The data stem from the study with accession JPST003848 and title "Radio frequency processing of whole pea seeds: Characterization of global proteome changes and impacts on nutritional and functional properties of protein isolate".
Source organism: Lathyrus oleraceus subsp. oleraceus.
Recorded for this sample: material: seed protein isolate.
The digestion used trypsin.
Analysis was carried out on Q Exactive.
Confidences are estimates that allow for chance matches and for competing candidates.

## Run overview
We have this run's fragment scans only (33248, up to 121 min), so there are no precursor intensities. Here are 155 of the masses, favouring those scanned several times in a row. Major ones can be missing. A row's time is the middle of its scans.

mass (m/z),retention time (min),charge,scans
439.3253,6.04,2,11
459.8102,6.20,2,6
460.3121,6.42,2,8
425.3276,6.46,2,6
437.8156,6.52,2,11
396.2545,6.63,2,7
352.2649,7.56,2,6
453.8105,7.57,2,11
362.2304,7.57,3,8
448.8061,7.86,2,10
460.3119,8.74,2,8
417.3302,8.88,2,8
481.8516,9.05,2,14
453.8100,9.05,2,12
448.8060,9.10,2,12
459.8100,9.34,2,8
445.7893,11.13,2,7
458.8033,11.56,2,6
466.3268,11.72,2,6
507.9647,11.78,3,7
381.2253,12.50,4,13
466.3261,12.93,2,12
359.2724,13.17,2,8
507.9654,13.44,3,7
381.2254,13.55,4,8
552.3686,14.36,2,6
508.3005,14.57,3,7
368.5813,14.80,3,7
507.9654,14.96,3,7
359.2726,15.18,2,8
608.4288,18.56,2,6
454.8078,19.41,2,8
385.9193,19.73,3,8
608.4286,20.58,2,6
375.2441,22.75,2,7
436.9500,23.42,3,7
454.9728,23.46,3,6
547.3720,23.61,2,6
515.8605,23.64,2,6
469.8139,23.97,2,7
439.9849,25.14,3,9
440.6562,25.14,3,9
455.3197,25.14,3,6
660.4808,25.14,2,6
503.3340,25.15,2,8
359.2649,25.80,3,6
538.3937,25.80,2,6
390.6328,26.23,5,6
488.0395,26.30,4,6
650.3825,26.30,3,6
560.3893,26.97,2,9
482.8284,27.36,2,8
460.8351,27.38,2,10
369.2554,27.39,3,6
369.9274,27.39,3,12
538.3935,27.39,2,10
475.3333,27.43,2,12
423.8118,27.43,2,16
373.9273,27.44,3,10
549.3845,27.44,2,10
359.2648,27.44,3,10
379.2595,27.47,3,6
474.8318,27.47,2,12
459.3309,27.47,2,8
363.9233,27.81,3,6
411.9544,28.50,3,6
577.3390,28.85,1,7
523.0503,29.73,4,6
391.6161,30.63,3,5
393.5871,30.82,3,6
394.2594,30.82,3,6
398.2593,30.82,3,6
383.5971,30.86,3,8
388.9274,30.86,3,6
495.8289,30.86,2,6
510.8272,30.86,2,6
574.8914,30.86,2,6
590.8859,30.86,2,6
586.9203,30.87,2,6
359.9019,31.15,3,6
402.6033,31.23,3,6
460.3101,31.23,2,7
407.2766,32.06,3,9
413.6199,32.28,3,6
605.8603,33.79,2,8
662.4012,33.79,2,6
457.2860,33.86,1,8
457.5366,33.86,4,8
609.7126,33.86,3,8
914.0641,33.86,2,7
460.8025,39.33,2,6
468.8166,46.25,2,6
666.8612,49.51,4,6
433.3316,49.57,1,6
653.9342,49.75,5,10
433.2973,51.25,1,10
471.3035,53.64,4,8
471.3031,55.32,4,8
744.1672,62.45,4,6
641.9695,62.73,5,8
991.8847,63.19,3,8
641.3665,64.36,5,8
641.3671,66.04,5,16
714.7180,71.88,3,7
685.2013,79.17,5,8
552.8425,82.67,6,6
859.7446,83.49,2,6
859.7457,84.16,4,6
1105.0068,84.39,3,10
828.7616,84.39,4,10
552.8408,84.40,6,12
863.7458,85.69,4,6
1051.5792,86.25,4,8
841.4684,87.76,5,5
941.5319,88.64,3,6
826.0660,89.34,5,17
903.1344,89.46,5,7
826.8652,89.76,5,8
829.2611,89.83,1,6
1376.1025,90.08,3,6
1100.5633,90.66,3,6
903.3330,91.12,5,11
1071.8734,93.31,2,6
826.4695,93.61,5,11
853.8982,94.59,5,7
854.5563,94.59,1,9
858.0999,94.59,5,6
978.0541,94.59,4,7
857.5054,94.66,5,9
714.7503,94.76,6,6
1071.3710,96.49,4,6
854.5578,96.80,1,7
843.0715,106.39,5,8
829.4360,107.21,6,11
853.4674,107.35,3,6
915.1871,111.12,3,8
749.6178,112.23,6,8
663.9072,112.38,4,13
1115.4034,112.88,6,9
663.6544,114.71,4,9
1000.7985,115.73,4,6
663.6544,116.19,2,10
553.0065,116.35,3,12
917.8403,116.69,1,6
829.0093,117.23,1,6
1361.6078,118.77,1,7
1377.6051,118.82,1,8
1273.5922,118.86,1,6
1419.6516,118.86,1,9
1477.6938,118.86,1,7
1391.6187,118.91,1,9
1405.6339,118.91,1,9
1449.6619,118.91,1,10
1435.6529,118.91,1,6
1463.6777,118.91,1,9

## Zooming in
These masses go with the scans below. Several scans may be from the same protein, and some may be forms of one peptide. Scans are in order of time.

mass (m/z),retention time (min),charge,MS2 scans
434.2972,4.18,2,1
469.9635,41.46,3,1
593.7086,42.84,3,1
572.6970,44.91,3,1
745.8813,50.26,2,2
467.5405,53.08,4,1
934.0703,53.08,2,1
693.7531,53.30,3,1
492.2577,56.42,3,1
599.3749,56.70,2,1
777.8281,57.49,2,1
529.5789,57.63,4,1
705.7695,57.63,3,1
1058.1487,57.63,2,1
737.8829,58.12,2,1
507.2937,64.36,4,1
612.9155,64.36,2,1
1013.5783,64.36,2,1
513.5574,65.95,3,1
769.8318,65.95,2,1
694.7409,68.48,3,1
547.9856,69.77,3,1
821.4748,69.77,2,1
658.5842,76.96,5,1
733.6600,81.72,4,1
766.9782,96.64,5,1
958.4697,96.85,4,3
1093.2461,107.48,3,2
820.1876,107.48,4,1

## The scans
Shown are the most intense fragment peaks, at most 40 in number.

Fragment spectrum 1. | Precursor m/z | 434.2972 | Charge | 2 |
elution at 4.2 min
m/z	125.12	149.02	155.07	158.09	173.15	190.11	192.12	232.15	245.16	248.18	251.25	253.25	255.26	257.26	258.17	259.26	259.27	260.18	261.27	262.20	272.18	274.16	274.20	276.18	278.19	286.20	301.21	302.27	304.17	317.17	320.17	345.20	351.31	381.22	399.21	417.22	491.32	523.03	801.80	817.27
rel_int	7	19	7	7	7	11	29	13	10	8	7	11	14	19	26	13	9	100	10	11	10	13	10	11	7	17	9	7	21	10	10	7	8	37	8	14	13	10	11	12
Annotated peaks: none
Putative peptide: no confident match

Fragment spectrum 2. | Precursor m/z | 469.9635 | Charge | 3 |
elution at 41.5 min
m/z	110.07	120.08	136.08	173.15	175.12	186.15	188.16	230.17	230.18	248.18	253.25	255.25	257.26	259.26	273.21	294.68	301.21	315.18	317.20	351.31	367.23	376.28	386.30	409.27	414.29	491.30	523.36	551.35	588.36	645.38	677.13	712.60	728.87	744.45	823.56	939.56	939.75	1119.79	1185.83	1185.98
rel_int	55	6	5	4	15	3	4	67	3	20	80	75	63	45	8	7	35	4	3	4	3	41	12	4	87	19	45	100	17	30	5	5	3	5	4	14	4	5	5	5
Annotated peaks: immonium H = 110.07; whole tag = 230.17; a1 = 273.21; y3++ = 294.68; b1 = 301.21; y1 = 376.28; a2 = 386.30; b2 = 414.29; y2 = 491.30; a3 = 523.36; b3 = 551.35; y3 = 588.36; y4 = 645.38; y5 = 744.45
Putative peptide: [TMT6plex]-ALHIVGPDK[TMT6plex] [near certain]
From: thioredoxin-dependent peroxiredoxin (KIW84_072235, A0A9D4ZWX1)

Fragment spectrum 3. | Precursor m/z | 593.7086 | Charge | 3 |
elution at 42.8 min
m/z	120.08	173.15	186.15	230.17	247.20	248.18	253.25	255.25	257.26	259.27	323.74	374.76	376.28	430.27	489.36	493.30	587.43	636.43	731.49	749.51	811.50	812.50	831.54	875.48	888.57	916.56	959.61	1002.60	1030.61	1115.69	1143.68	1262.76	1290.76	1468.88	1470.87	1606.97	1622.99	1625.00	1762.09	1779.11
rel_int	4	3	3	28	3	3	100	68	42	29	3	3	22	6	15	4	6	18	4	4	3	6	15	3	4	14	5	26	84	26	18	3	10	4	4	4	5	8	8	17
Annotated peaks: immonium F = 120.08; whole tag = 230.17; y1 = 376.28; b4++ = 430.27; y2 = 489.36; b1 = 587.43; y3 = 636.43; b3 = 731.49; y4 = 749.51; a5 = 888.57; b5 = 916.56; b6 = 1030.61; a7 = 1115.69; b7 = 1143.68; a8 = 1262.76; b8 = 1290.76; parent = 1779.11
Putative peptide: [TMT6plex]-K[TMT6plex]SGQGNIFIK[TMT6plex] [near certain]
From: Polyadenylate-binding protein (KIW84_073253, A0A9D4VN47)

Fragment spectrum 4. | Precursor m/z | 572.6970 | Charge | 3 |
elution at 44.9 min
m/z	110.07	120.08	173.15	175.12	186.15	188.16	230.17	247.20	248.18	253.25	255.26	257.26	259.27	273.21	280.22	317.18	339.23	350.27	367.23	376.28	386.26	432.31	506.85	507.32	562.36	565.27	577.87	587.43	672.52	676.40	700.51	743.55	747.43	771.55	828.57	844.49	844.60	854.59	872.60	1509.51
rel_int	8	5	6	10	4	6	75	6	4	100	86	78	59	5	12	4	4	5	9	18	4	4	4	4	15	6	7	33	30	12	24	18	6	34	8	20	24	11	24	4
Annotated peaks: whole tag = 230.17; y1 = 376.28; y2 = 562.36; b7++ = 577.87; b1 = 587.43; a2 = 672.52; y3 = 676.40; b2 = 700.51; a3 = 743.55; y4 = 747.43; b3 = 771.55; y5 = 844.49; a4 = 844.60; b4-H2O = 854.59; b4 = 872.60
Putative peptide: [TMT6plex]-K[TMT6plex]IATPANWK[TMT6plex] [near certain]
From: thioredoxin-dependent peroxiredoxin (KIW84_072235, A0A9D4ZWX1)

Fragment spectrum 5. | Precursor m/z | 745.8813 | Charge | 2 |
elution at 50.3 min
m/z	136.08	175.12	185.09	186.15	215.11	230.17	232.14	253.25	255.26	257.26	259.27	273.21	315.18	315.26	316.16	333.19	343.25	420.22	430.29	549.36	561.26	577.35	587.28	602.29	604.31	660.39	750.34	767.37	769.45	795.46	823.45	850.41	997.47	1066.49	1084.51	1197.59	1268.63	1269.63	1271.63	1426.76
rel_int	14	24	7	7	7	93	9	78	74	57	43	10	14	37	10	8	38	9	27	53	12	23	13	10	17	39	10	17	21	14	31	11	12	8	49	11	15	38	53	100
Annotated peaks: immonium Y = 136.08; y1 = 175.12; y2-NH3 = 215.11; whole tag = 230.17; y2 = 232.14; y3-H2O = 315.18; a1 = 315.26; y3-NH3 = 316.16; y3 = 333.19; b1 = 343.25; y4 = 420.22; b2 = 430.29; a3 = 549.36; b3 = 577.35; y6-NH3 = 587.28; y6 = 604.31; b4-CH4SO = 660.39; y7-NH3 = 750.34; y7 = 767.37; b5-CH4SO = 823.45; y8-CH4SO = 850.41; y9-CH4SO = 997.47; y10-CH4SO = 1084.51
Putative peptide: [TMT6plex]-LSFM[Oxidation]YPSSTGR [near certain]
From: thioredoxin-dependent peroxiredoxin (KIW84_072235, A0A9D4ZWX1)

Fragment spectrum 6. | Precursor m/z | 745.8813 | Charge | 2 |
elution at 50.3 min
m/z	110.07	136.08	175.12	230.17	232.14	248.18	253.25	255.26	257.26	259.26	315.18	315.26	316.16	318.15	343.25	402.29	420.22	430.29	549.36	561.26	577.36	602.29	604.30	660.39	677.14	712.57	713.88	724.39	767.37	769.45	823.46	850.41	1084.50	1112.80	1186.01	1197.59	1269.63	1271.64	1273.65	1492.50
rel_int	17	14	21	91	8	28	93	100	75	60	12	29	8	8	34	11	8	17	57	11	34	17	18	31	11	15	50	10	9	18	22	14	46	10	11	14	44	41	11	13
The same precursor as scan 5 and at about the same time. Shared peaks include scan 5's b1, b2, b3, y1, y2, y4, y6 and y7.
Annotated peaks: immonium Y = 136.08; y1 = 175.12; whole tag = 230.17; y2 = 232.14; y3-H2O = 315.18; a1 = 315.26; y3-NH3 = 316.16; b1 = 343.25; a2 = 402.29; y4 = 420.22; b2 = 430.29; a3 = 549.36; b3 = 577.36; y6 = 604.30; b4-CH4SO = 660.39; parent-CH4SO++ = 713.88; b4 = 724.39; y7 = 767.37; b5-CH4SO = 823.46; y8-CH4SO = 850.41; y10-CH4SO = 1084.50
Putative peptide: [TMT6plex]-LSFM[Oxidation]YPSSTGR [near certain]
From: thioredoxin-dependent peroxiredoxin (KIW84_072235, A0A9D4ZWX1)

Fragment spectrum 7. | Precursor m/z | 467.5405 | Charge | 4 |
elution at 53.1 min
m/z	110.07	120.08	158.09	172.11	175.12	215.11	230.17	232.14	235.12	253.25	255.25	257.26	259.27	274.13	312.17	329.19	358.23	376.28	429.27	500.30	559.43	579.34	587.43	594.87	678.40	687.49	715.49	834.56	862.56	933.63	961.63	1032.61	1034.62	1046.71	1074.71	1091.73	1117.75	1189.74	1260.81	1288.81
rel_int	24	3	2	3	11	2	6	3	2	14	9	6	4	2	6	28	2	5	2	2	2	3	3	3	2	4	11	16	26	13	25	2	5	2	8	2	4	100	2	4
Annotated peaks: immonium H = 110.07; immonium F = 120.08; y1-NH3 = 158.09; y1 = 175.12; y2-NH3 = 215.11; whole tag = 230.17; y2 = 232.14; int. HP = 235.12; y3-NH3 = 312.17; y3 = 329.19; a1 = 559.43; y5 = 579.34; b1 = 587.43; y6 = 678.40; a2 = 687.49; b2 = 715.49; a3 = 834.56; b3 = 862.56; a4 = 933.63; b4 = 961.63; a5 = 1046.71; b5 = 1074.71; b6 = 1189.74; a7 = 1260.81; b7 = 1288.81
Putative peptide: [TMT6plex]-K[TMT6plex]QFVIDVLHPGR [near certain]
From: 40S ribosomal protein S24 (KIW84_063972, A0A9D4WAW9)

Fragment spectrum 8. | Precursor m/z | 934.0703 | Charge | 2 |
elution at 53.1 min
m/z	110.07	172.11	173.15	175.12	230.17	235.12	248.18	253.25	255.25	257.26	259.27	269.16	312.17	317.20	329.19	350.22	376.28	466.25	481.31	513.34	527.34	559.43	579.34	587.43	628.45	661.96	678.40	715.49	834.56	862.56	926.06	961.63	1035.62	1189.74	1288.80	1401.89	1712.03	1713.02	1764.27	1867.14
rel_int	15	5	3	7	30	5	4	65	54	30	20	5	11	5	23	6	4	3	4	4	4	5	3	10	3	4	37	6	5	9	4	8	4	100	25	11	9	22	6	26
Same neutral mass as scan 7, in a different charge state and at about the same time. Shared peaks include scan 7's b3, b4, b6, b7, y1, y3, y5 and y6.
Annotated peaks: immonium H = 110.07; y1 = 175.12; whole tag = 230.17; int. HP = 235.12; y3-NH3 = 312.17; y3 = 329.19; int. VLH = 350.22; y4 = 466.25; a1 = 559.43; y5 = 579.34; b1 = 587.43; y6 = 678.40; b2 = 715.49; a3 = 834.56; b3 = 862.56; b4 = 961.63; b6 = 1189.74; b7 = 1288.80; b8 = 1401.89; parent = 1867.14
Putative peptide: [TMT6plex]-K[TMT6plex]QFVIDVLHPGR [near certain]
From: 40S ribosomal protein S24 (KIW84_063972, A0A9D4WAW9)

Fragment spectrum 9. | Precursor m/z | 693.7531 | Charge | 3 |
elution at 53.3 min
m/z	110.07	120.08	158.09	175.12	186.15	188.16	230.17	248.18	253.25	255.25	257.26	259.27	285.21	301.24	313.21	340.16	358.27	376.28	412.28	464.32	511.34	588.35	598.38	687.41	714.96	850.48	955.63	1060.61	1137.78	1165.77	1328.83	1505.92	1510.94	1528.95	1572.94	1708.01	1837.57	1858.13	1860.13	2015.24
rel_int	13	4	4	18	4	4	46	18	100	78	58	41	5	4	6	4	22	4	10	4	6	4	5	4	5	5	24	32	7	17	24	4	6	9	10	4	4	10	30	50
Annotated peaks: y1-NH3 = 158.09; y1 = 175.12; whole tag = 230.17; b2-CH4SO = 412.28; b3-CH4SO = 511.34; y5 = 588.35; b4-CH4SO = 598.38; y6 = 687.41; y7 = 850.48; b5-CH4SO = 955.63; y9 = 1060.61; b7-CH4SO = 1165.77; b8-CH4SO = 1328.83; b10-CH4SO = 1528.95
Putative peptide: [TMT6plex]-M[Oxidation]VVSK[TMT6plex]PLYVTLAQR [very likely]
From: Polyadenylate-binding protein (KIW84_073253, A0A9D4VN47)

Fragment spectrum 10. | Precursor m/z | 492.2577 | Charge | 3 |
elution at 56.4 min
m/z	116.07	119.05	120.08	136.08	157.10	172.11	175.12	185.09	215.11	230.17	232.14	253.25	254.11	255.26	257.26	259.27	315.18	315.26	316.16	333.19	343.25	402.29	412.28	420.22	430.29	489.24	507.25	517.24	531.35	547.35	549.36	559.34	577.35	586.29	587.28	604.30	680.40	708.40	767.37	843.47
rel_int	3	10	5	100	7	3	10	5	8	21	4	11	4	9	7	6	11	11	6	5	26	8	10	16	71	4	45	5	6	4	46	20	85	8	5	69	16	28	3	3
Against scan 5, the neutral mass is about 16.00 Da lighter. Recurring here: that scan's b2, b3, y1, y2, y3, y4, y6 and y7.
Annotated peaks: immonium F = 120.08; immonium Y = 136.08; int. PS-CO = 157.10; y1 = 175.12; int. PS = 185.09; y2-NH3 = 215.11; whole tag = 230.17; y2 = 232.14; y3-H2O = 315.18; a1 = 315.26; y3-NH3 = 316.16; y3 = 333.19; b1 = 343.25; a2 = 402.29; b2-H2O = 412.28; y4 = 420.22; b2 = 430.29; y5-H2O = 489.24; y5 = 507.25; a3 = 549.36; b3-H2O = 559.34; b3 = 577.35; y6-H2O = 586.29; y6-NH3 = 587.28; y6 = 604.30; a4 = 680.40; b4 = 708.40; y7 = 767.37
Putative peptide: [TMT6plex]-LSFMYPSSTGR [near certain]
From: thioredoxin-dependent peroxiredoxin (KIW84_072235, A0A9D4ZWX1)

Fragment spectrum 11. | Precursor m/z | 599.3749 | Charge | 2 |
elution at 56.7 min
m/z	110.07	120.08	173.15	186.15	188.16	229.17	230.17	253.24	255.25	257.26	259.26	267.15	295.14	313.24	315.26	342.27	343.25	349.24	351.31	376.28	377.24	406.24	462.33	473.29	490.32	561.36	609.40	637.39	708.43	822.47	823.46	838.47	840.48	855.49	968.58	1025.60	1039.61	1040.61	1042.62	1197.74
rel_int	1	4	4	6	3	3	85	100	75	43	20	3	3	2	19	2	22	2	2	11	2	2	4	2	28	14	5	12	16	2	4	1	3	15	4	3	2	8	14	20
Annotated peaks: immonium F = 120.08; whole tag = 230.17; a1 = 349.24; y1 = 376.28; b1 = 377.24; y3-NH3 = 473.29; y3 = 490.32; b3 = 561.36; y4 = 637.39; b4 = 708.43; b6 = 822.47; parent = 1197.74
Putative peptide: [TMT6plex]-FALFGGK[TMT6plex] [very likely]
From: Uncharacterized protein (KIW84_031164, A0A9D5AUW9)

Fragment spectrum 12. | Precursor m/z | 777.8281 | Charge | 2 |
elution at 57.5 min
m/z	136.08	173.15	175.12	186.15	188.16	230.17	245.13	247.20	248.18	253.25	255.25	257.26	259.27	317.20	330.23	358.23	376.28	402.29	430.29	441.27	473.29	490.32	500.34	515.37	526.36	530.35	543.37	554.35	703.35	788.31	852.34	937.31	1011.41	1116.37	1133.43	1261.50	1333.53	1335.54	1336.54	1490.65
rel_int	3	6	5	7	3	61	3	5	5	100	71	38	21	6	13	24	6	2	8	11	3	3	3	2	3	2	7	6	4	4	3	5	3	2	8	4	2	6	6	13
Annotated peaks: whole tag = 230.17; a1 = 330.23; b1 = 358.23; y1 = 376.28; b2-CH4SO = 441.27; y2-NH3 = 473.29; y2 = 490.32; b3-CH4SO = 554.35; b4-CH4SO = 703.35; y4 = 788.31; b5-CH4SO = 852.34; y5 = 937.31; y7-CH4SO = 1133.43
Putative peptide: [+229.1629]-QM[+15.9949]IC[+45.9877]C[+45.9877]C[+45.9877]NK[+229.1629] [very likely]
From: Elongation factor 1-alpha (KIW84_012118, A0A9D5BGT4)

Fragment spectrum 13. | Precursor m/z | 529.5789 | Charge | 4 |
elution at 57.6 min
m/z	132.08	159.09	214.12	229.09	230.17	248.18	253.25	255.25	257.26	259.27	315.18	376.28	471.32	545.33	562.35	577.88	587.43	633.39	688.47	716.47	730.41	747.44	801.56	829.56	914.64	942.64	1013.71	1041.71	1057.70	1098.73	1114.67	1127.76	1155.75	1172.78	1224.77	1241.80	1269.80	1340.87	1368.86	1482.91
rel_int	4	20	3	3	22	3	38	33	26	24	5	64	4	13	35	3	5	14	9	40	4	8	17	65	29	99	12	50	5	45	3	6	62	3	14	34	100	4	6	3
Annotated peaks: immonium W = 159.09; int. NV = 214.12; int. GGN = 229.09; whole tag = 230.17; y1 = 376.28; y2-NH3 = 545.33; y2 = 562.35; b1 = 587.43; y3 = 633.39; a2 = 688.47; b2 = 716.47; y4-NH3 = 730.41; y4 = 747.44; a3 = 801.56; b3 = 829.56; a4 = 914.64; b4 = 942.64; a5 = 1013.71; b5 = 1041.71; b6 = 1098.73; a7 = 1127.76; b7 = 1155.75; a8 = 1241.80; b8 = 1269.80; a9 = 1340.87; b9 = 1368.86; b10 = 1482.91
Putative peptide: [TMT6plex]-K[TMT6plex]ELLVGGNVNAWK[TMT6plex] [near certain]
From: Phytocyanin domain-containing protein (KIW84_051134, A0A9D4WNC8)

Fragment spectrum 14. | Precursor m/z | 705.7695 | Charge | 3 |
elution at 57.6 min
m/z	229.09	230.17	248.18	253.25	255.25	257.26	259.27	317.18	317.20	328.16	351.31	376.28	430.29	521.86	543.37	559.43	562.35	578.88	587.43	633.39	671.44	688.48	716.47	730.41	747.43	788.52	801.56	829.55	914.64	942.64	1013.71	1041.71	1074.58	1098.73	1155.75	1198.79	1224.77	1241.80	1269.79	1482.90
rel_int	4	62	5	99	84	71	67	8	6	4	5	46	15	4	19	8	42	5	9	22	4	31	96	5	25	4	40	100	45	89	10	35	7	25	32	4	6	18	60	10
Same neutral mass as scan 13, in a different charge state and at about the same time. The peaks in common include scan 13's b6, b7, b8, b10, y1, y2, y3 and y4.
Annotated peaks: int. GGN = 229.09; whole tag = 230.17; y3++ = 317.20; int. NVN = 328.16; y1 = 376.28; a1 = 559.43; y2 = 562.35; b1 = 587.43; y3 = 633.39; a2 = 688.48; b2 = 716.47; y4-NH3 = 730.41; y4 = 747.43; a3 = 801.56; b3 = 829.55; a4 = 914.64; b4 = 942.64; a5 = 1013.71; b5 = 1041.71; y8 = 1074.58; b6 = 1098.73; b7 = 1155.75; a8 = 1241.80; b8 = 1269.79; b10 = 1482.90
Putative peptide: [TMT6plex]-K[TMT6plex]ELLVGGNVNAWK[TMT6plex] [near certain]
From: Phytocyanin domain-containing protein (KIW84_051134, A0A9D4WNC8)

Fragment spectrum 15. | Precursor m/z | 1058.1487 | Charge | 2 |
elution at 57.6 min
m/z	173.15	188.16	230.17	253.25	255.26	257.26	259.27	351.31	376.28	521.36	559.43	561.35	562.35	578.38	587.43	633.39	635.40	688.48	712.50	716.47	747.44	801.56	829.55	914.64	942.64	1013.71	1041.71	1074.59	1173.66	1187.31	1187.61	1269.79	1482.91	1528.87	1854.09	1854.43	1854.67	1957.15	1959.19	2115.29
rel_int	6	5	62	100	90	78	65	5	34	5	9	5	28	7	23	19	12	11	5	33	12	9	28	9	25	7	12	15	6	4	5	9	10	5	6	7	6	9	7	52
The same neutral mass as scan 13, in a different charge state and at about the same time. Recurring here: scan 13's b4, b5, b8, b10, y1, y2, y3 and y4.
Annotated peaks: whole tag = 230.17; y1 = 376.28; a1 = 559.43; y2 = 562.35; b7++ = 578.38; b1 = 587.43; y3 = 633.39; b8++ = 635.40; a2 = 688.48; b2 = 716.47; y4 = 747.44; a3 = 801.56; b3 = 829.55; a4 = 914.64; b4 = 942.64; a5 = 1013.71; b5 = 1041.71; y8 = 1074.59; y9 = 1173.66; b8 = 1269.79; b10 = 1482.91; y12 = 1528.87; parent = 2115.29
Putative peptide: [TMT6plex]-K[TMT6plex]ELLVGGNVNAWK[TMT6plex] [near certain]
From: Phytocyanin domain-containing protein (KIW84_051134, A0A9D4WNC8)

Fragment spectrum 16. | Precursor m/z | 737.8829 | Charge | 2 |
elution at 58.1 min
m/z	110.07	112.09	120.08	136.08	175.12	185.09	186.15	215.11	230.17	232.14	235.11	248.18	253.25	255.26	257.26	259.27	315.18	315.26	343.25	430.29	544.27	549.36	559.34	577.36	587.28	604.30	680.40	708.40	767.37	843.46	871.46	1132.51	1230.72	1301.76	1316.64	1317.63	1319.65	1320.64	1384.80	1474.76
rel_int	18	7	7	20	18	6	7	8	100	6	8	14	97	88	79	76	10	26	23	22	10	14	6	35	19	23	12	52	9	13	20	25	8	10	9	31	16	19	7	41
Same neutral mass as scan 10, in a different charge state, but 2 min later. The peaks in common include scan 10's b1, b2, b3, b4, y1, y2, y6 and y7.
Annotated peaks: immonium R-NH3 = 112.09; immonium F = 120.08; immonium Y = 136.08; y1 = 175.12; y2-NH3 = 215.11; whole tag = 230.17; y2 = 232.14; y3-H2O = 315.18; a1 = 315.26; b1 = 343.25; b2 = 430.29; a3 = 549.36; b3-H2O = 559.34; b3 = 577.36; y6-NH3 = 587.28; y6 = 604.30; a4 = 680.40; b4 = 708.40; y7 = 767.37; a5 = 843.46; b5 = 871.46; y10 = 1132.51; parent = 1474.76
Putative peptide: [TMT6plex]-LSFMYPSSTGR [near certain]
From: thioredoxin-dependent peroxiredoxin (KIW84_072235, A0A9D4ZWX1)

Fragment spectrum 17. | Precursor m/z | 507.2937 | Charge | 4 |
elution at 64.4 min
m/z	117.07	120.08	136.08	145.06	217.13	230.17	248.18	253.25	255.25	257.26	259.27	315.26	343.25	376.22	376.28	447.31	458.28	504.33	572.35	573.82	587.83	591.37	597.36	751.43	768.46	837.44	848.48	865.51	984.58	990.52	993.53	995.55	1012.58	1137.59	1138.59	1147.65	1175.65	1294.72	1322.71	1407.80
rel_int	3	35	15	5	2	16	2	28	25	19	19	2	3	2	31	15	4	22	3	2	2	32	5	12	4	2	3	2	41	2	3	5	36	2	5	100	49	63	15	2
Annotated peaks: int. SG-CO = 117.07; immonium F = 120.08; immonium Y = 136.08; int. SG = 145.06; whole tag = 230.17; a1 = 315.26; b1 = 343.25; b5-NH3++ = 376.22; y1 = 376.28; y2 = 447.31; b2 = 458.28; y3 = 504.33; y4 = 591.37; b3-NH3 = 597.36; b5-NH3 = 751.43; b5 = 768.46; b6-NH3 = 848.48; b6 = 865.51; a7 = 984.58; b7-NH3 = 995.55; b7 = 1012.58; a8 = 1147.65; b8 = 1175.65; a9 = 1294.72; b9 = 1322.71
Putative peptide: [TMT6plex]-LDRPGPFYFISGAK[TMT6plex] [near certain]
From: Phytocyanin domain-containing protein (KIW84_051134, A0A9D4WNC8)

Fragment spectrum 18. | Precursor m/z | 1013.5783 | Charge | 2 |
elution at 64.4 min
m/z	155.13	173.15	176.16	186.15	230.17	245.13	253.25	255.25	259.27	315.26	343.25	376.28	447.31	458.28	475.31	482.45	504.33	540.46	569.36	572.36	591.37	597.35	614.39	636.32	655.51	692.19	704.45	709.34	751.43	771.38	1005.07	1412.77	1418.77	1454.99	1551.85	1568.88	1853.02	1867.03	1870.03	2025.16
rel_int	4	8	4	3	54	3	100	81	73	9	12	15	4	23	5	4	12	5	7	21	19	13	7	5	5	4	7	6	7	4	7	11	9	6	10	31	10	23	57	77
Same neutral mass as scan 17, in a different charge state and at about the same time. The peaks in common include that scan's b1, b2, y1, y2, y3 and y4.
Annotated peaks: whole tag = 230.17; a1 = 315.26; b1 = 343.25; y1 = 376.28; y2 = 447.31; b2 = 458.28; y3 = 504.33; y4 = 591.37; b3-NH3 = 597.35; b3 = 614.39; y5 = 704.45; int. PGPFYF = 709.34; b5-NH3 = 751.43; parent-NH3++ = 1005.07; y11 = 1412.77; b10-NH3 = 1418.77; y12-NH3 = 1551.85; y12 = 1568.88
Putative peptide: [TMT6plex]-LDRPGPFYFISGAK[TMT6plex] [near certain]
From: Phytocyanin domain-containing protein (KIW84_051134, A0A9D4WNC8)

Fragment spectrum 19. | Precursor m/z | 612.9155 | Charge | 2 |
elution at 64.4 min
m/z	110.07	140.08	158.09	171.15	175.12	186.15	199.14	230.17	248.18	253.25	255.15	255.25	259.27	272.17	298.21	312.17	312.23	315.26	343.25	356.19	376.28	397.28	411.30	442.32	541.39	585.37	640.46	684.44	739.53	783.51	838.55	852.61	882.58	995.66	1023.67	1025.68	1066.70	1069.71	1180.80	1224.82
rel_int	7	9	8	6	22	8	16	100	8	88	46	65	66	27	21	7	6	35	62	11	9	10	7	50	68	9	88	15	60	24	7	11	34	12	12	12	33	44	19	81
Annotated peaks: y1-NH3 = 158.09; int. VV-CO = 171.15; y1 = 175.12; int. VV = 199.14; whole tag = 230.17; y2-NH3 = 255.15; y2 = 272.17; int. VVV = 298.21; int. VVI = 312.23; a1 = 315.26; b1 = 343.25; y3-NH3 = 356.19; int. VVVV = 397.28; int. VVVI = 411.30; b2 = 442.32; b3 = 541.39; y5 = 585.37; b4 = 640.46; y6 = 684.44; b5 = 739.53; y7 = 783.51; b6 = 852.61; y8 = 882.58; parent = 1224.82
Putative peptide: [TMT6plex]-LVVVVITPR [near certain]
From: Phytocyanin domain-containing protein (KIW84_051134, A0A9D4WNC8)

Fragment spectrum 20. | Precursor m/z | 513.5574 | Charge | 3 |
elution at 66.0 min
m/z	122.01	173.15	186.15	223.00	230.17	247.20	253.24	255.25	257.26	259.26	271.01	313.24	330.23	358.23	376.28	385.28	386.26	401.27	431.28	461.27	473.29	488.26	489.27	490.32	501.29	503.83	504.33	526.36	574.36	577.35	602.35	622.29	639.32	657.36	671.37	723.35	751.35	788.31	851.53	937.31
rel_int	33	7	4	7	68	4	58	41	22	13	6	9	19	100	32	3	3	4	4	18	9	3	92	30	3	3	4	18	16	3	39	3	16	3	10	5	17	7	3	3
Relative to scan 12, the neutral mass is about 15.99 Da lighter. The peaks in common include scan 12's b1, y1, y2, y4 and y5.
Annotated peaks: whole tag = 230.17; a1 = 330.23; b1 = 358.23; y1 = 376.28; a2 = 461.27; y2-NH3 = 473.29; b2 = 489.27; y2 = 490.32; a3 = 574.36; b3 = 602.35; y3-NH3 = 622.29; y3 = 639.32; a4 = 723.35; b4 = 751.35; y4 = 788.31; y5 = 937.31
Putative peptide: [+229.1629]-QMIC[+45.9877]C[+45.9877]C[+45.9877]NK[+229.1629] [very likely]
From: Elongation factor 1-alpha (KIW84_012118, A0A9D5BGT4)

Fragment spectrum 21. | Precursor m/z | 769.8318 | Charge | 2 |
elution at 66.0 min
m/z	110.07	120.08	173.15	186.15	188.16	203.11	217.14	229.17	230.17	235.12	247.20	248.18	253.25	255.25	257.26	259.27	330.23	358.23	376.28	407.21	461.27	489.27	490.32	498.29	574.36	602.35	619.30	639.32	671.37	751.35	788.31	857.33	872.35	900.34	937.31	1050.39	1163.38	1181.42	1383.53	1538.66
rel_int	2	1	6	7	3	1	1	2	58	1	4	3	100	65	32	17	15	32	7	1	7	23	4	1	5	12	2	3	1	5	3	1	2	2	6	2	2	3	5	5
The same neutral mass as scan 20, in a different charge state and at about the same time. Recurring here: that scan's b2, b3, b4, y1, y2, y3, y4 and y5.
Annotated peaks: whole tag = 230.17; a1 = 330.23; b1 = 358.23; y1 = 376.28; a2 = 461.27; b2 = 489.27; y2 = 490.32; a3 = 574.36; b3 = 602.35; y3 = 639.32; b4 = 751.35; y4 = 788.31; a5 = 872.35; b5 = 900.34; y5 = 937.31; y6 = 1050.39; b7 = 1163.38; parent = 1538.66
Putative peptide: [+229.1629]-QMIC[+45.9877]C[+45.9877]C[+45.9877]NK[+229.1629] [very likely]
From: Elongation factor 1-alpha (KIW84_012118, A0A9D5BGT4)

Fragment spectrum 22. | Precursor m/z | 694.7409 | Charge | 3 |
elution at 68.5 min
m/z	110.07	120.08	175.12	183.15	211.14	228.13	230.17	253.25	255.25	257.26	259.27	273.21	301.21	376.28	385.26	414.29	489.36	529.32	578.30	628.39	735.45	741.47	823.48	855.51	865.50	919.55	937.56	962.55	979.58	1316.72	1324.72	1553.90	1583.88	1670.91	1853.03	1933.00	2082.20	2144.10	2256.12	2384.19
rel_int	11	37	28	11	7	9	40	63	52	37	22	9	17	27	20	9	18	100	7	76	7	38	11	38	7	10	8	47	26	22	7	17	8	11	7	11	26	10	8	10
Annotated peaks: immonium F = 120.08; y1 = 175.12; int. PL-CO = 183.15; int. PL = 211.14; int. LN = 228.13; whole tag = 230.17; a1 = 273.21; b1 = 301.21; y3 = 385.26; b2 = 414.29; b3 = 529.32; b4 = 628.39; b5 = 741.47; b6 = 855.51; y7-NH3 = 865.50; y8-NH3 = 962.55; y8 = 979.58; y11-NH3 = 1324.72; y13 = 1553.90; parent = 2082.20
Putative peptide: [TMT6plex]-ALDVLNFTPLNNRPIR [near certain]
From: Polyadenylate-binding protein (KIW84_073253, A0A9D4VN47)

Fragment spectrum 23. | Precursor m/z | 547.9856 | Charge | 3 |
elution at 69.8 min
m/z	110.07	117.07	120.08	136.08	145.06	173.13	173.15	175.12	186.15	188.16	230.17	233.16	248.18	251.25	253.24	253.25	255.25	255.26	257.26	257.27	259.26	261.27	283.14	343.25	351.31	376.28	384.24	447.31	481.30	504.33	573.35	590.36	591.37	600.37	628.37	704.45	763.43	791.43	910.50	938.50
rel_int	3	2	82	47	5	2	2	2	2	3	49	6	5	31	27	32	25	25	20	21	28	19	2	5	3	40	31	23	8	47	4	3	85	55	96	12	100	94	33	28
Relative to scan 18, this peptide measures about 384.21 Da lighter. Shared peaks include that scan's y1, y2, y3, y4 and y5.
Annotated peaks: int. SG-CO = 117.07; immonium F = 120.08; immonium Y = 136.08; int. SG = 145.06; whole tag = 230.17; y1 = 376.28; b2 = 384.24; y2 = 447.31; b3 = 481.30; y3 = 504.33; y4-H2O = 573.35; y4 = 591.37; a4 = 600.37; b4 = 628.37; y5 = 704.45; a5 = 763.43; b5 = 791.43; a6 = 910.50; b6 = 938.50
Putative peptide: [TMT6plex]-PGPFYFISGAK[TMT6plex] [near certain]
From: Phytocyanin domain-containing protein (KIW84_051134, A0A9D4WNC8)

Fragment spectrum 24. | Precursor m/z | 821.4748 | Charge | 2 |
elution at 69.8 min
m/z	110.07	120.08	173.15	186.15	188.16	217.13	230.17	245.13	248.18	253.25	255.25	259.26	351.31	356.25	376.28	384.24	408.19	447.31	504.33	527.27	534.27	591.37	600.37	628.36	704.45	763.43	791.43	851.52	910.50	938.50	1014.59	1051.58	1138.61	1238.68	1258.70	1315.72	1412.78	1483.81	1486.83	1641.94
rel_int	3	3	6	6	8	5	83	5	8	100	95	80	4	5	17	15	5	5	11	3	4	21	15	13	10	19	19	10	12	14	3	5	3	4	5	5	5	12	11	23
The same neutral mass as scan 23, in a different charge state and at about the same time. The peaks in common include scan 23's b4, b5, b6, y1, y2, y3, y4 and y5.
Annotated peaks: immonium F = 120.08; whole tag = 230.17; a2 = 356.25; y1 = 376.28; b2 = 384.24; int. PFY = 408.19; y2 = 447.31; y3 = 504.33; y4 = 591.37; a4 = 600.37; b4 = 628.36; y5 = 704.45; a5 = 763.43; b5 = 791.43; y6 = 851.52; a6 = 910.50; b6 = 938.50; y7 = 1014.59; b7 = 1051.58; b8 = 1138.61; y9 = 1258.70; y10 = 1315.72; parent = 1641.94
Putative peptide: [TMT6plex]-PGPFYFISGAK[TMT6plex] [near certain]
From: Phytocyanin domain-containing protein (KIW84_051134, A0A9D4WNC8)

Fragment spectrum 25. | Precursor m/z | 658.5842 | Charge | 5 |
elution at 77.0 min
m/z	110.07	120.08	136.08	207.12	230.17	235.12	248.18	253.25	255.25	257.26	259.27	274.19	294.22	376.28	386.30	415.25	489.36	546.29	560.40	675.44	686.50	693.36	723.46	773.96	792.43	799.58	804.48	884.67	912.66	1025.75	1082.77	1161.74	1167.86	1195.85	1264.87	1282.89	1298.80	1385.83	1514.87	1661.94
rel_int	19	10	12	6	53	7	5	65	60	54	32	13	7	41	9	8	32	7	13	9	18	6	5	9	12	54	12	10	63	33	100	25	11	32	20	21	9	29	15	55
Annotated peaks: immonium H = 110.07; whole tag = 230.17; b1++ = 294.22; y1 = 376.28; y2 = 489.36; y3 = 675.44; b2 = 686.50; b10++ = 773.96; b3 = 799.58; y4 = 804.48; a4 = 884.67; b4 = 912.66; b5 = 1025.75; b6 = 1082.77; y5 = 1161.74; a7 = 1167.86; b7 = 1195.85; b8-H2O = 1264.87; b8 = 1282.89; y6 = 1298.80; y7 = 1385.83; y8 = 1514.87; b11 = 1661.94
Putative peptide: [+229.1629]-K[+229.1629]VLLLGLSC[+45.9877]DDLESHK[+229.1629]EWIK[+229.1629] [very likely]
From: thioredoxin-dependent peroxiredoxin (KIW84_072235, A0A9D4ZWX1)

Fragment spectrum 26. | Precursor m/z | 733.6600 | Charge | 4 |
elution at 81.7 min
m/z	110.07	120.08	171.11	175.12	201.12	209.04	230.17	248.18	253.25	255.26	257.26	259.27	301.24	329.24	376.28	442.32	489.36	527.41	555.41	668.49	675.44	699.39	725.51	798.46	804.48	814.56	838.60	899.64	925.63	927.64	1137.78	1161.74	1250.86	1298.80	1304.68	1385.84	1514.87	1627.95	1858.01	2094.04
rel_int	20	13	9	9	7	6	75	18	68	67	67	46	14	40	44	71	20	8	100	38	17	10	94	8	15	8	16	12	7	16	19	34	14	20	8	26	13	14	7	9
Relative to scan 25, the neutral mass is about 357.27 Da lighter. Shared peaks include that scan's y1, y2, y3, y4, y5, y6 and y8. Shifted by that mass: that scan's b5 to 668.49 (b4 here), b6 to 725.51 (b5 here), b7 to 838.60 (b6 here), b8 to 925.63 (b7 here), b11 to 1304.68 (b10 here).
Annotated peaks: immonium H = 110.07; int. LG = 171.11; int. LS = 201.12; whole tag = 230.17; a1 = 301.24; b1 = 329.24; y1 = 376.28; b2 = 442.32; y2 = 489.36; a3 = 527.41; b3 = 555.41; b4 = 668.49; y3 = 675.44; b5 = 725.51; y4 = 804.48; b6 = 838.60; b7 = 925.63; y5 = 1161.74; y6 = 1298.80; b10 = 1304.68; y8 = 1514.87; y9 = 1627.95; y11 = 1858.01; y13 = 2094.04
Putative peptide: [+229.1629]-VLLLGLSC[+45.9877]DDLESHK[+229.1629]EWIK[+229.1629] [very likely]
From: thioredoxin-dependent peroxiredoxin (KIW84_072235, A0A9D4ZWX1)

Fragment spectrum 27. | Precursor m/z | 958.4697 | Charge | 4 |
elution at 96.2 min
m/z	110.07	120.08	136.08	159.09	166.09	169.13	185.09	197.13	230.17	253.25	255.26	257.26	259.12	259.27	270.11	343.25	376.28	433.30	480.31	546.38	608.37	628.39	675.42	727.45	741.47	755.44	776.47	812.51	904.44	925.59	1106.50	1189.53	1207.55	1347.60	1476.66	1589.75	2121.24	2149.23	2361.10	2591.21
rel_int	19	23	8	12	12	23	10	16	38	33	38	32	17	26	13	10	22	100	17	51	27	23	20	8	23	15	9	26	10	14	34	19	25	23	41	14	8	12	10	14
Annotated peaks: immonium H = 110.07; immonium F = 120.08; immonium W = 159.09; int. PV-CO = 169.13; int. PV = 197.13; whole tag = 230.17; int. PGD = 270.11; b1 = 343.25; y1 = 376.28; y2 = 433.30; b2 = 480.31; y3 = 546.38; b3 = 608.37; y4 = 675.42; a4 = 727.45; b4 = 755.44; y5 = 776.47; b5 = 904.44; b7 = 1106.50; b8-H2O = 1189.53; b8 = 1207.55; b10-H2O = 1476.66; b11-H2O = 1589.75; b18 = 2361.10; b20-H2O = 2591.21
Putative peptide: [+229.1629]-LHQFC[+45.9877]SDTWTILFSHPGDFTPVC[+45.9877]TTELGK[+229.1629] [very likely]
From: thioredoxin-dependent peroxiredoxin (KIW84_072235, A0A9D4ZWX1)

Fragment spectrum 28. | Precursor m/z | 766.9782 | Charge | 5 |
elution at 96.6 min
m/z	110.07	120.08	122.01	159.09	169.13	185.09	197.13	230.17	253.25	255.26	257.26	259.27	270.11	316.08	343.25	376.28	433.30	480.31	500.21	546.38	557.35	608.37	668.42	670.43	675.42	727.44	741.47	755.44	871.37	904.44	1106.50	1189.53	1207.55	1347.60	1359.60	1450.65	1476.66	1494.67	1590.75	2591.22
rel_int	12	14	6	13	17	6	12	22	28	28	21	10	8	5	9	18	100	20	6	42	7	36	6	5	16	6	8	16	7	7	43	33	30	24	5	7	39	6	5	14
The same neutral mass as scan 27, in a different charge state and at about the same time. Shared peaks include scan 27's b4, b5, b7, b8, y1, y2, y3 and y4.
Annotated peaks: immonium H = 110.07; immonium F = 120.08; immonium W = 159.09; int. PV-CO = 169.13; int. PV = 197.13; whole tag = 230.17; int. PGD = 270.11; b1 = 343.25; y1 = 376.28; y2 = 433.30; b2 = 480.31; y3 = 546.38; b3 = 608.37; y4 = 675.42; a4 = 727.44; b4 = 755.44; b5 = 904.44; b7 = 1106.50; b8-H2O = 1189.53; b8 = 1207.55; b10-H2O = 1476.66; b10 = 1494.67; b20-H2O = 2591.22
Putative peptide: [+229.1629]-LHQFC[+45.9877]SDTWTILFSHPGDFTPVC[+45.9877]TTELGK[+229.1629] [very likely]
From: thioredoxin-dependent peroxiredoxin (KIW84_072235, A0A9D4ZWX1)

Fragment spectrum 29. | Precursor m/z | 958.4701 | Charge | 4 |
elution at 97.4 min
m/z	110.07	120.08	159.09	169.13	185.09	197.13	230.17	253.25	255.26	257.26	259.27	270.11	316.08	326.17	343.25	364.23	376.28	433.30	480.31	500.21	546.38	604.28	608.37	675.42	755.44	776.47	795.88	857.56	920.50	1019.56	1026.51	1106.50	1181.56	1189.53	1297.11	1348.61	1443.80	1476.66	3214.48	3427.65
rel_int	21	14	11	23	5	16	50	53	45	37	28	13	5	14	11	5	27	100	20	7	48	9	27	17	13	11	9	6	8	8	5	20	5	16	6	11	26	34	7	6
The same precursor as scan 27. Shared peaks include that scan's b3, b4, b7, y1, y2, y3, y4 and y5.
Annotated peaks: immonium H = 110.07; immonium F = 120.08; immonium W = 159.09; int. PV-CO = 169.13; int. PV = 197.13; whole tag = 230.17; int. PGD = 270.11; b1 = 343.25; y1 = 376.28; y2 = 433.30; b2 = 480.31; y3 = 546.38; b8++ = 604.28; b3 = 608.37; y4 = 675.42; b4 = 755.44; y5 = 776.47; y7 = 1026.51; b7 = 1106.50; b8-H2O = 1189.53; b10-H2O = 1476.66
Putative peptide: [+229.1629]-LHQFC[+45.9877]SDTWTILFSHPGDFTPVC[+45.9877]TTELGK[+229.1629] [very likely]
From: thioredoxin-dependent peroxiredoxin (KIW84_072235, A0A9D4ZWX1)

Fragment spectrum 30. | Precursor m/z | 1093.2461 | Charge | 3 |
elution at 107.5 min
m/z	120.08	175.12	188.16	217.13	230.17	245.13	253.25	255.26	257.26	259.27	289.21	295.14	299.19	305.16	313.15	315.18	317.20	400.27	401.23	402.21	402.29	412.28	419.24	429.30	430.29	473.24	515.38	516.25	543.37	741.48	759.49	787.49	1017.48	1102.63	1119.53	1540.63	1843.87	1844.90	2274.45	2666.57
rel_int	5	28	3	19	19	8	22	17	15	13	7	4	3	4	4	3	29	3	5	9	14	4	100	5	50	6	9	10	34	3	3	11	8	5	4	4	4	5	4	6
Annotated peaks: immonium F = 120.08; y1 = 175.12; int. PF-CO = 217.13; whole tag = 230.17; int. PF = 245.13; a1 = 289.21; int. PNT-H2O = 295.14; y2-NH3 = 305.16; int. PNT = 313.15; b1 = 317.20; y3-H2O = 401.23; y3-NH3 = 402.21; a2 = 402.29; b2-H2O = 412.28; y3 = 419.24; b2 = 430.29; int. PFID = 473.24; a3 = 515.38; y4-H2O = 516.25; b3 = 543.37; a5 = 759.49; b5 = 787.49; b8 = 1102.63; y9-NH3 = 1119.53
Putative peptide: [TMT6plex]-SLLPFIDSPNTLLSDLWSDRFPDPFR [very likely]
From: 22.7 kDa class IV heat shock protein (HSP22.7, P19244)

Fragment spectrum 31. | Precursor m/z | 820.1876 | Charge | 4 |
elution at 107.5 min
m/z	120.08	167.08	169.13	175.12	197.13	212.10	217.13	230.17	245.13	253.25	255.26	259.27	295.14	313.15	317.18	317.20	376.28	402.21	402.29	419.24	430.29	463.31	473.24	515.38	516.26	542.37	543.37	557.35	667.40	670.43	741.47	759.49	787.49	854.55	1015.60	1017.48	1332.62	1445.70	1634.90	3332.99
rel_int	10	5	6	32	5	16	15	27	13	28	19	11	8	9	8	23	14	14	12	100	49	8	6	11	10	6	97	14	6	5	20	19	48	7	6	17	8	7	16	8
Same neutral mass as scan 30, in a different charge state and at about the same time. The peaks in common include scan 30's b1, b2, b3, b5, y1 and y3.
Annotated peaks: immonium F = 120.08; y1 = 175.12; int. PN = 212.10; int. PF-CO = 217.13; whole tag = 230.17; int. PF = 245.13; int. PNT-H2O = 295.14; int. PNT = 313.15; b1 = 317.20; y3-NH3 = 402.21; a2 = 402.29; y3 = 419.24; b2 = 430.29; int. PFID = 473.24; a3 = 515.38; y4-H2O = 516.26; b3 = 543.37; a5 = 759.49; b5 = 787.49; b7 = 1015.60
Putative peptide: [TMT6plex]-SLLPFIDSPNTLLSDLWSDRFPDPFR [very likely]
From: 22.7 kDa class IV heat shock protein (HSP22.7, P19244)

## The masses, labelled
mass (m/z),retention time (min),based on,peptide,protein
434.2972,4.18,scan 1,no label,-
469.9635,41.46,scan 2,[TMT6plex]-ALHIVGPDK[TMT6plex],thioredoxin-dependent peroxiredoxin (A0A9D4ZWX1)
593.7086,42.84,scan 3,[TMT6plex]-K[TMT6plex]SGQGNIFIK[TMT6plex],Polyadenylate-binding protein (A0A9D4VN47)
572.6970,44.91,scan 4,[TMT6plex]-K[TMT6plex]IATPANWK[TMT6plex],thioredoxin-dependent peroxiredoxin (A0A9D4ZWX1)
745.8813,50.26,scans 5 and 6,[TMT6plex]-LSFM[Oxidation]YPSSTGR,thioredoxin-dependent peroxiredoxin (A0A9D4ZWX1)
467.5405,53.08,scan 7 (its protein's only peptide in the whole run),[TMT6plex]-K[TMT6plex]QFVIDVLHPGR,40S ribosomal protein S24 (A0A9D4WAW9) (rests on one peptide)
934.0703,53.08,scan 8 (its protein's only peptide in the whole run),[TMT6plex]-K[TMT6plex]QFVIDVLHPGR,40S ribosomal protein S24 (A0A9D4WAW9) (rests on one peptide)
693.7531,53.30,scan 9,[TMT6plex]-M[Oxidation]VVSK[TMT6plex]PLYVTLAQR,Polyadenylate-binding protein (A0A9D4VN47)
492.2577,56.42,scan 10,[TMT6plex]-LSFMYPSSTGR,thioredoxin-dependent peroxiredoxin (A0A9D4ZWX1)
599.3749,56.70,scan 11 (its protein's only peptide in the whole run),[TMT6plex]-FALFGGK[TMT6plex],Uncharacterized protein (A0A9D5AUW9) (rests on one peptide)
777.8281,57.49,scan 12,[+229.1629]-QM[+15.9949]IC[+45.9877]C[+45.9877]C[+45.9877]NK[+229.1629],Elongation factor 1-alpha (A0A9D5BGT4)
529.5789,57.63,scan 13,[TMT6plex]-K[TMT6plex]ELLVGGNVNAWK[TMT6plex],Phytocyanin domain-containing protein (A0A9D4WNC8)
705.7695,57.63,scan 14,[TMT6plex]-K[TMT6plex]ELLVGGNVNAWK[TMT6plex],Phytocyanin domain-containing protein (A0A9D4WNC8)
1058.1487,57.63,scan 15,[TMT6plex]-K[TMT6plex]ELLVGGNVNAWK[TMT6plex],Phytocyanin domain-containing protein (A0A9D4WNC8)
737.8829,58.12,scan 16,[TMT6plex]-LSFMYPSSTGR,thioredoxin-dependent peroxiredoxin (A0A9D4ZWX1)
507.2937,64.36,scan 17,[TMT6plex]-LDRPGPFYFISGAK[TMT6plex],Phytocyanin domain-containing protein (A0A9D4WNC8)
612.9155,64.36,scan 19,[TMT6plex]-LVVVVITPR,Phytocyanin domain-containing protein (A0A9D4WNC8)
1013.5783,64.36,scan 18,[TMT6plex]-LDRPGPFYFISGAK[TMT6plex],Phytocyanin domain-containing protein (A0A9D4WNC8)
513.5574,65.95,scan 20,[+229.1629]-QMIC[+45.9877]C[+45.9877]C[+45.9877]NK[+229.1629],Elongation factor 1-alpha (A0A9D5BGT4)
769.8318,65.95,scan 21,[+229.1629]-QMIC[+45.9877]C[+45.9877]C[+45.9877]NK[+229.1629],Elongation factor 1-alpha (A0A9D5BGT4)
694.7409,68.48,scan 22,[TMT6plex]-ALDVLNFTPLNNRPIR,Polyadenylate-binding protein (A0A9D4VN47)
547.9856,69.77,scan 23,[TMT6plex]-PGPFYFISGAK[TMT6plex],Phytocyanin domain-containing protein (A0A9D4WNC8)
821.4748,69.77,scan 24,[TMT6plex]-PGPFYFISGAK[TMT6plex],Phytocyanin domain-containing protein (A0A9D4WNC8)
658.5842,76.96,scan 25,[+229.1629]-K[+229.1629]VLLLGLSC[+45.9877]DDLESHK[+229.1629]EWIK[+229.1629],thioredoxin-dependent peroxiredoxin (A0A9D4ZWX1)
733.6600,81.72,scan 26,[+229.1629]-VLLLGLSC[+45.9877]DDLESHK[+229.1629]EWIK[+229.1629],thioredoxin-dependent peroxiredoxin (A0A9D4ZWX1)
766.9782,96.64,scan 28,[+229.1629]-LHQFC[+45.9877]SDTWTILFSHPGDFTPVC[+45.9877]TTELGK[+229.1629],thioredoxin-dependent peroxiredoxin (A0A9D4ZWX1)
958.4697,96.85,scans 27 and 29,[+229.1629]-LHQFC[+45.9877]SDTWTILFSHPGDFTPVC[+45.9877]TTELGK[+229.1629],thioredoxin-dependent peroxiredoxin (A0A9D4ZWX1)
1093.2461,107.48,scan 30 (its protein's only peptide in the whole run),[TMT6plex]-SLLPFIDSPNTLLSDLWSDRFPDPFR,HSP22.7 (rests on one peptide)
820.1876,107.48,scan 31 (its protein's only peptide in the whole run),[TMT6plex]-SLLPFIDSPNTLLSDLWSDRFPDPFR,HSP22.7 (rests on one peptide)

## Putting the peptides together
- Scans 2, 4, 5, 6, 10, 16, 25, 26, 27, 28 and 29: 6 peptides of thioredoxin-dependent peroxiredoxin (KIW84_072235, A0A9D4ZWX1). These scans cover residues 34-62, 74-93, 138-146, 150-160 and 179-187 of its 228 residues.
- Scans 3, 9 and 22: 3 peptides of Polyadenylate-binding protein (KIW84_073253, A0A9D4VN47). These scans cover residues 95-110, 122-131 and 384-397 of its 658 residues.
- Scans 13, 14, 15, 17, 18, 19, 23 and 24: 4 peptides of Phytocyanin domain-containing protein (KIW84_051134, A0A9D4WNC8). These scans cover residues 25-37, 101-114 and 123-131 of its 185 residues.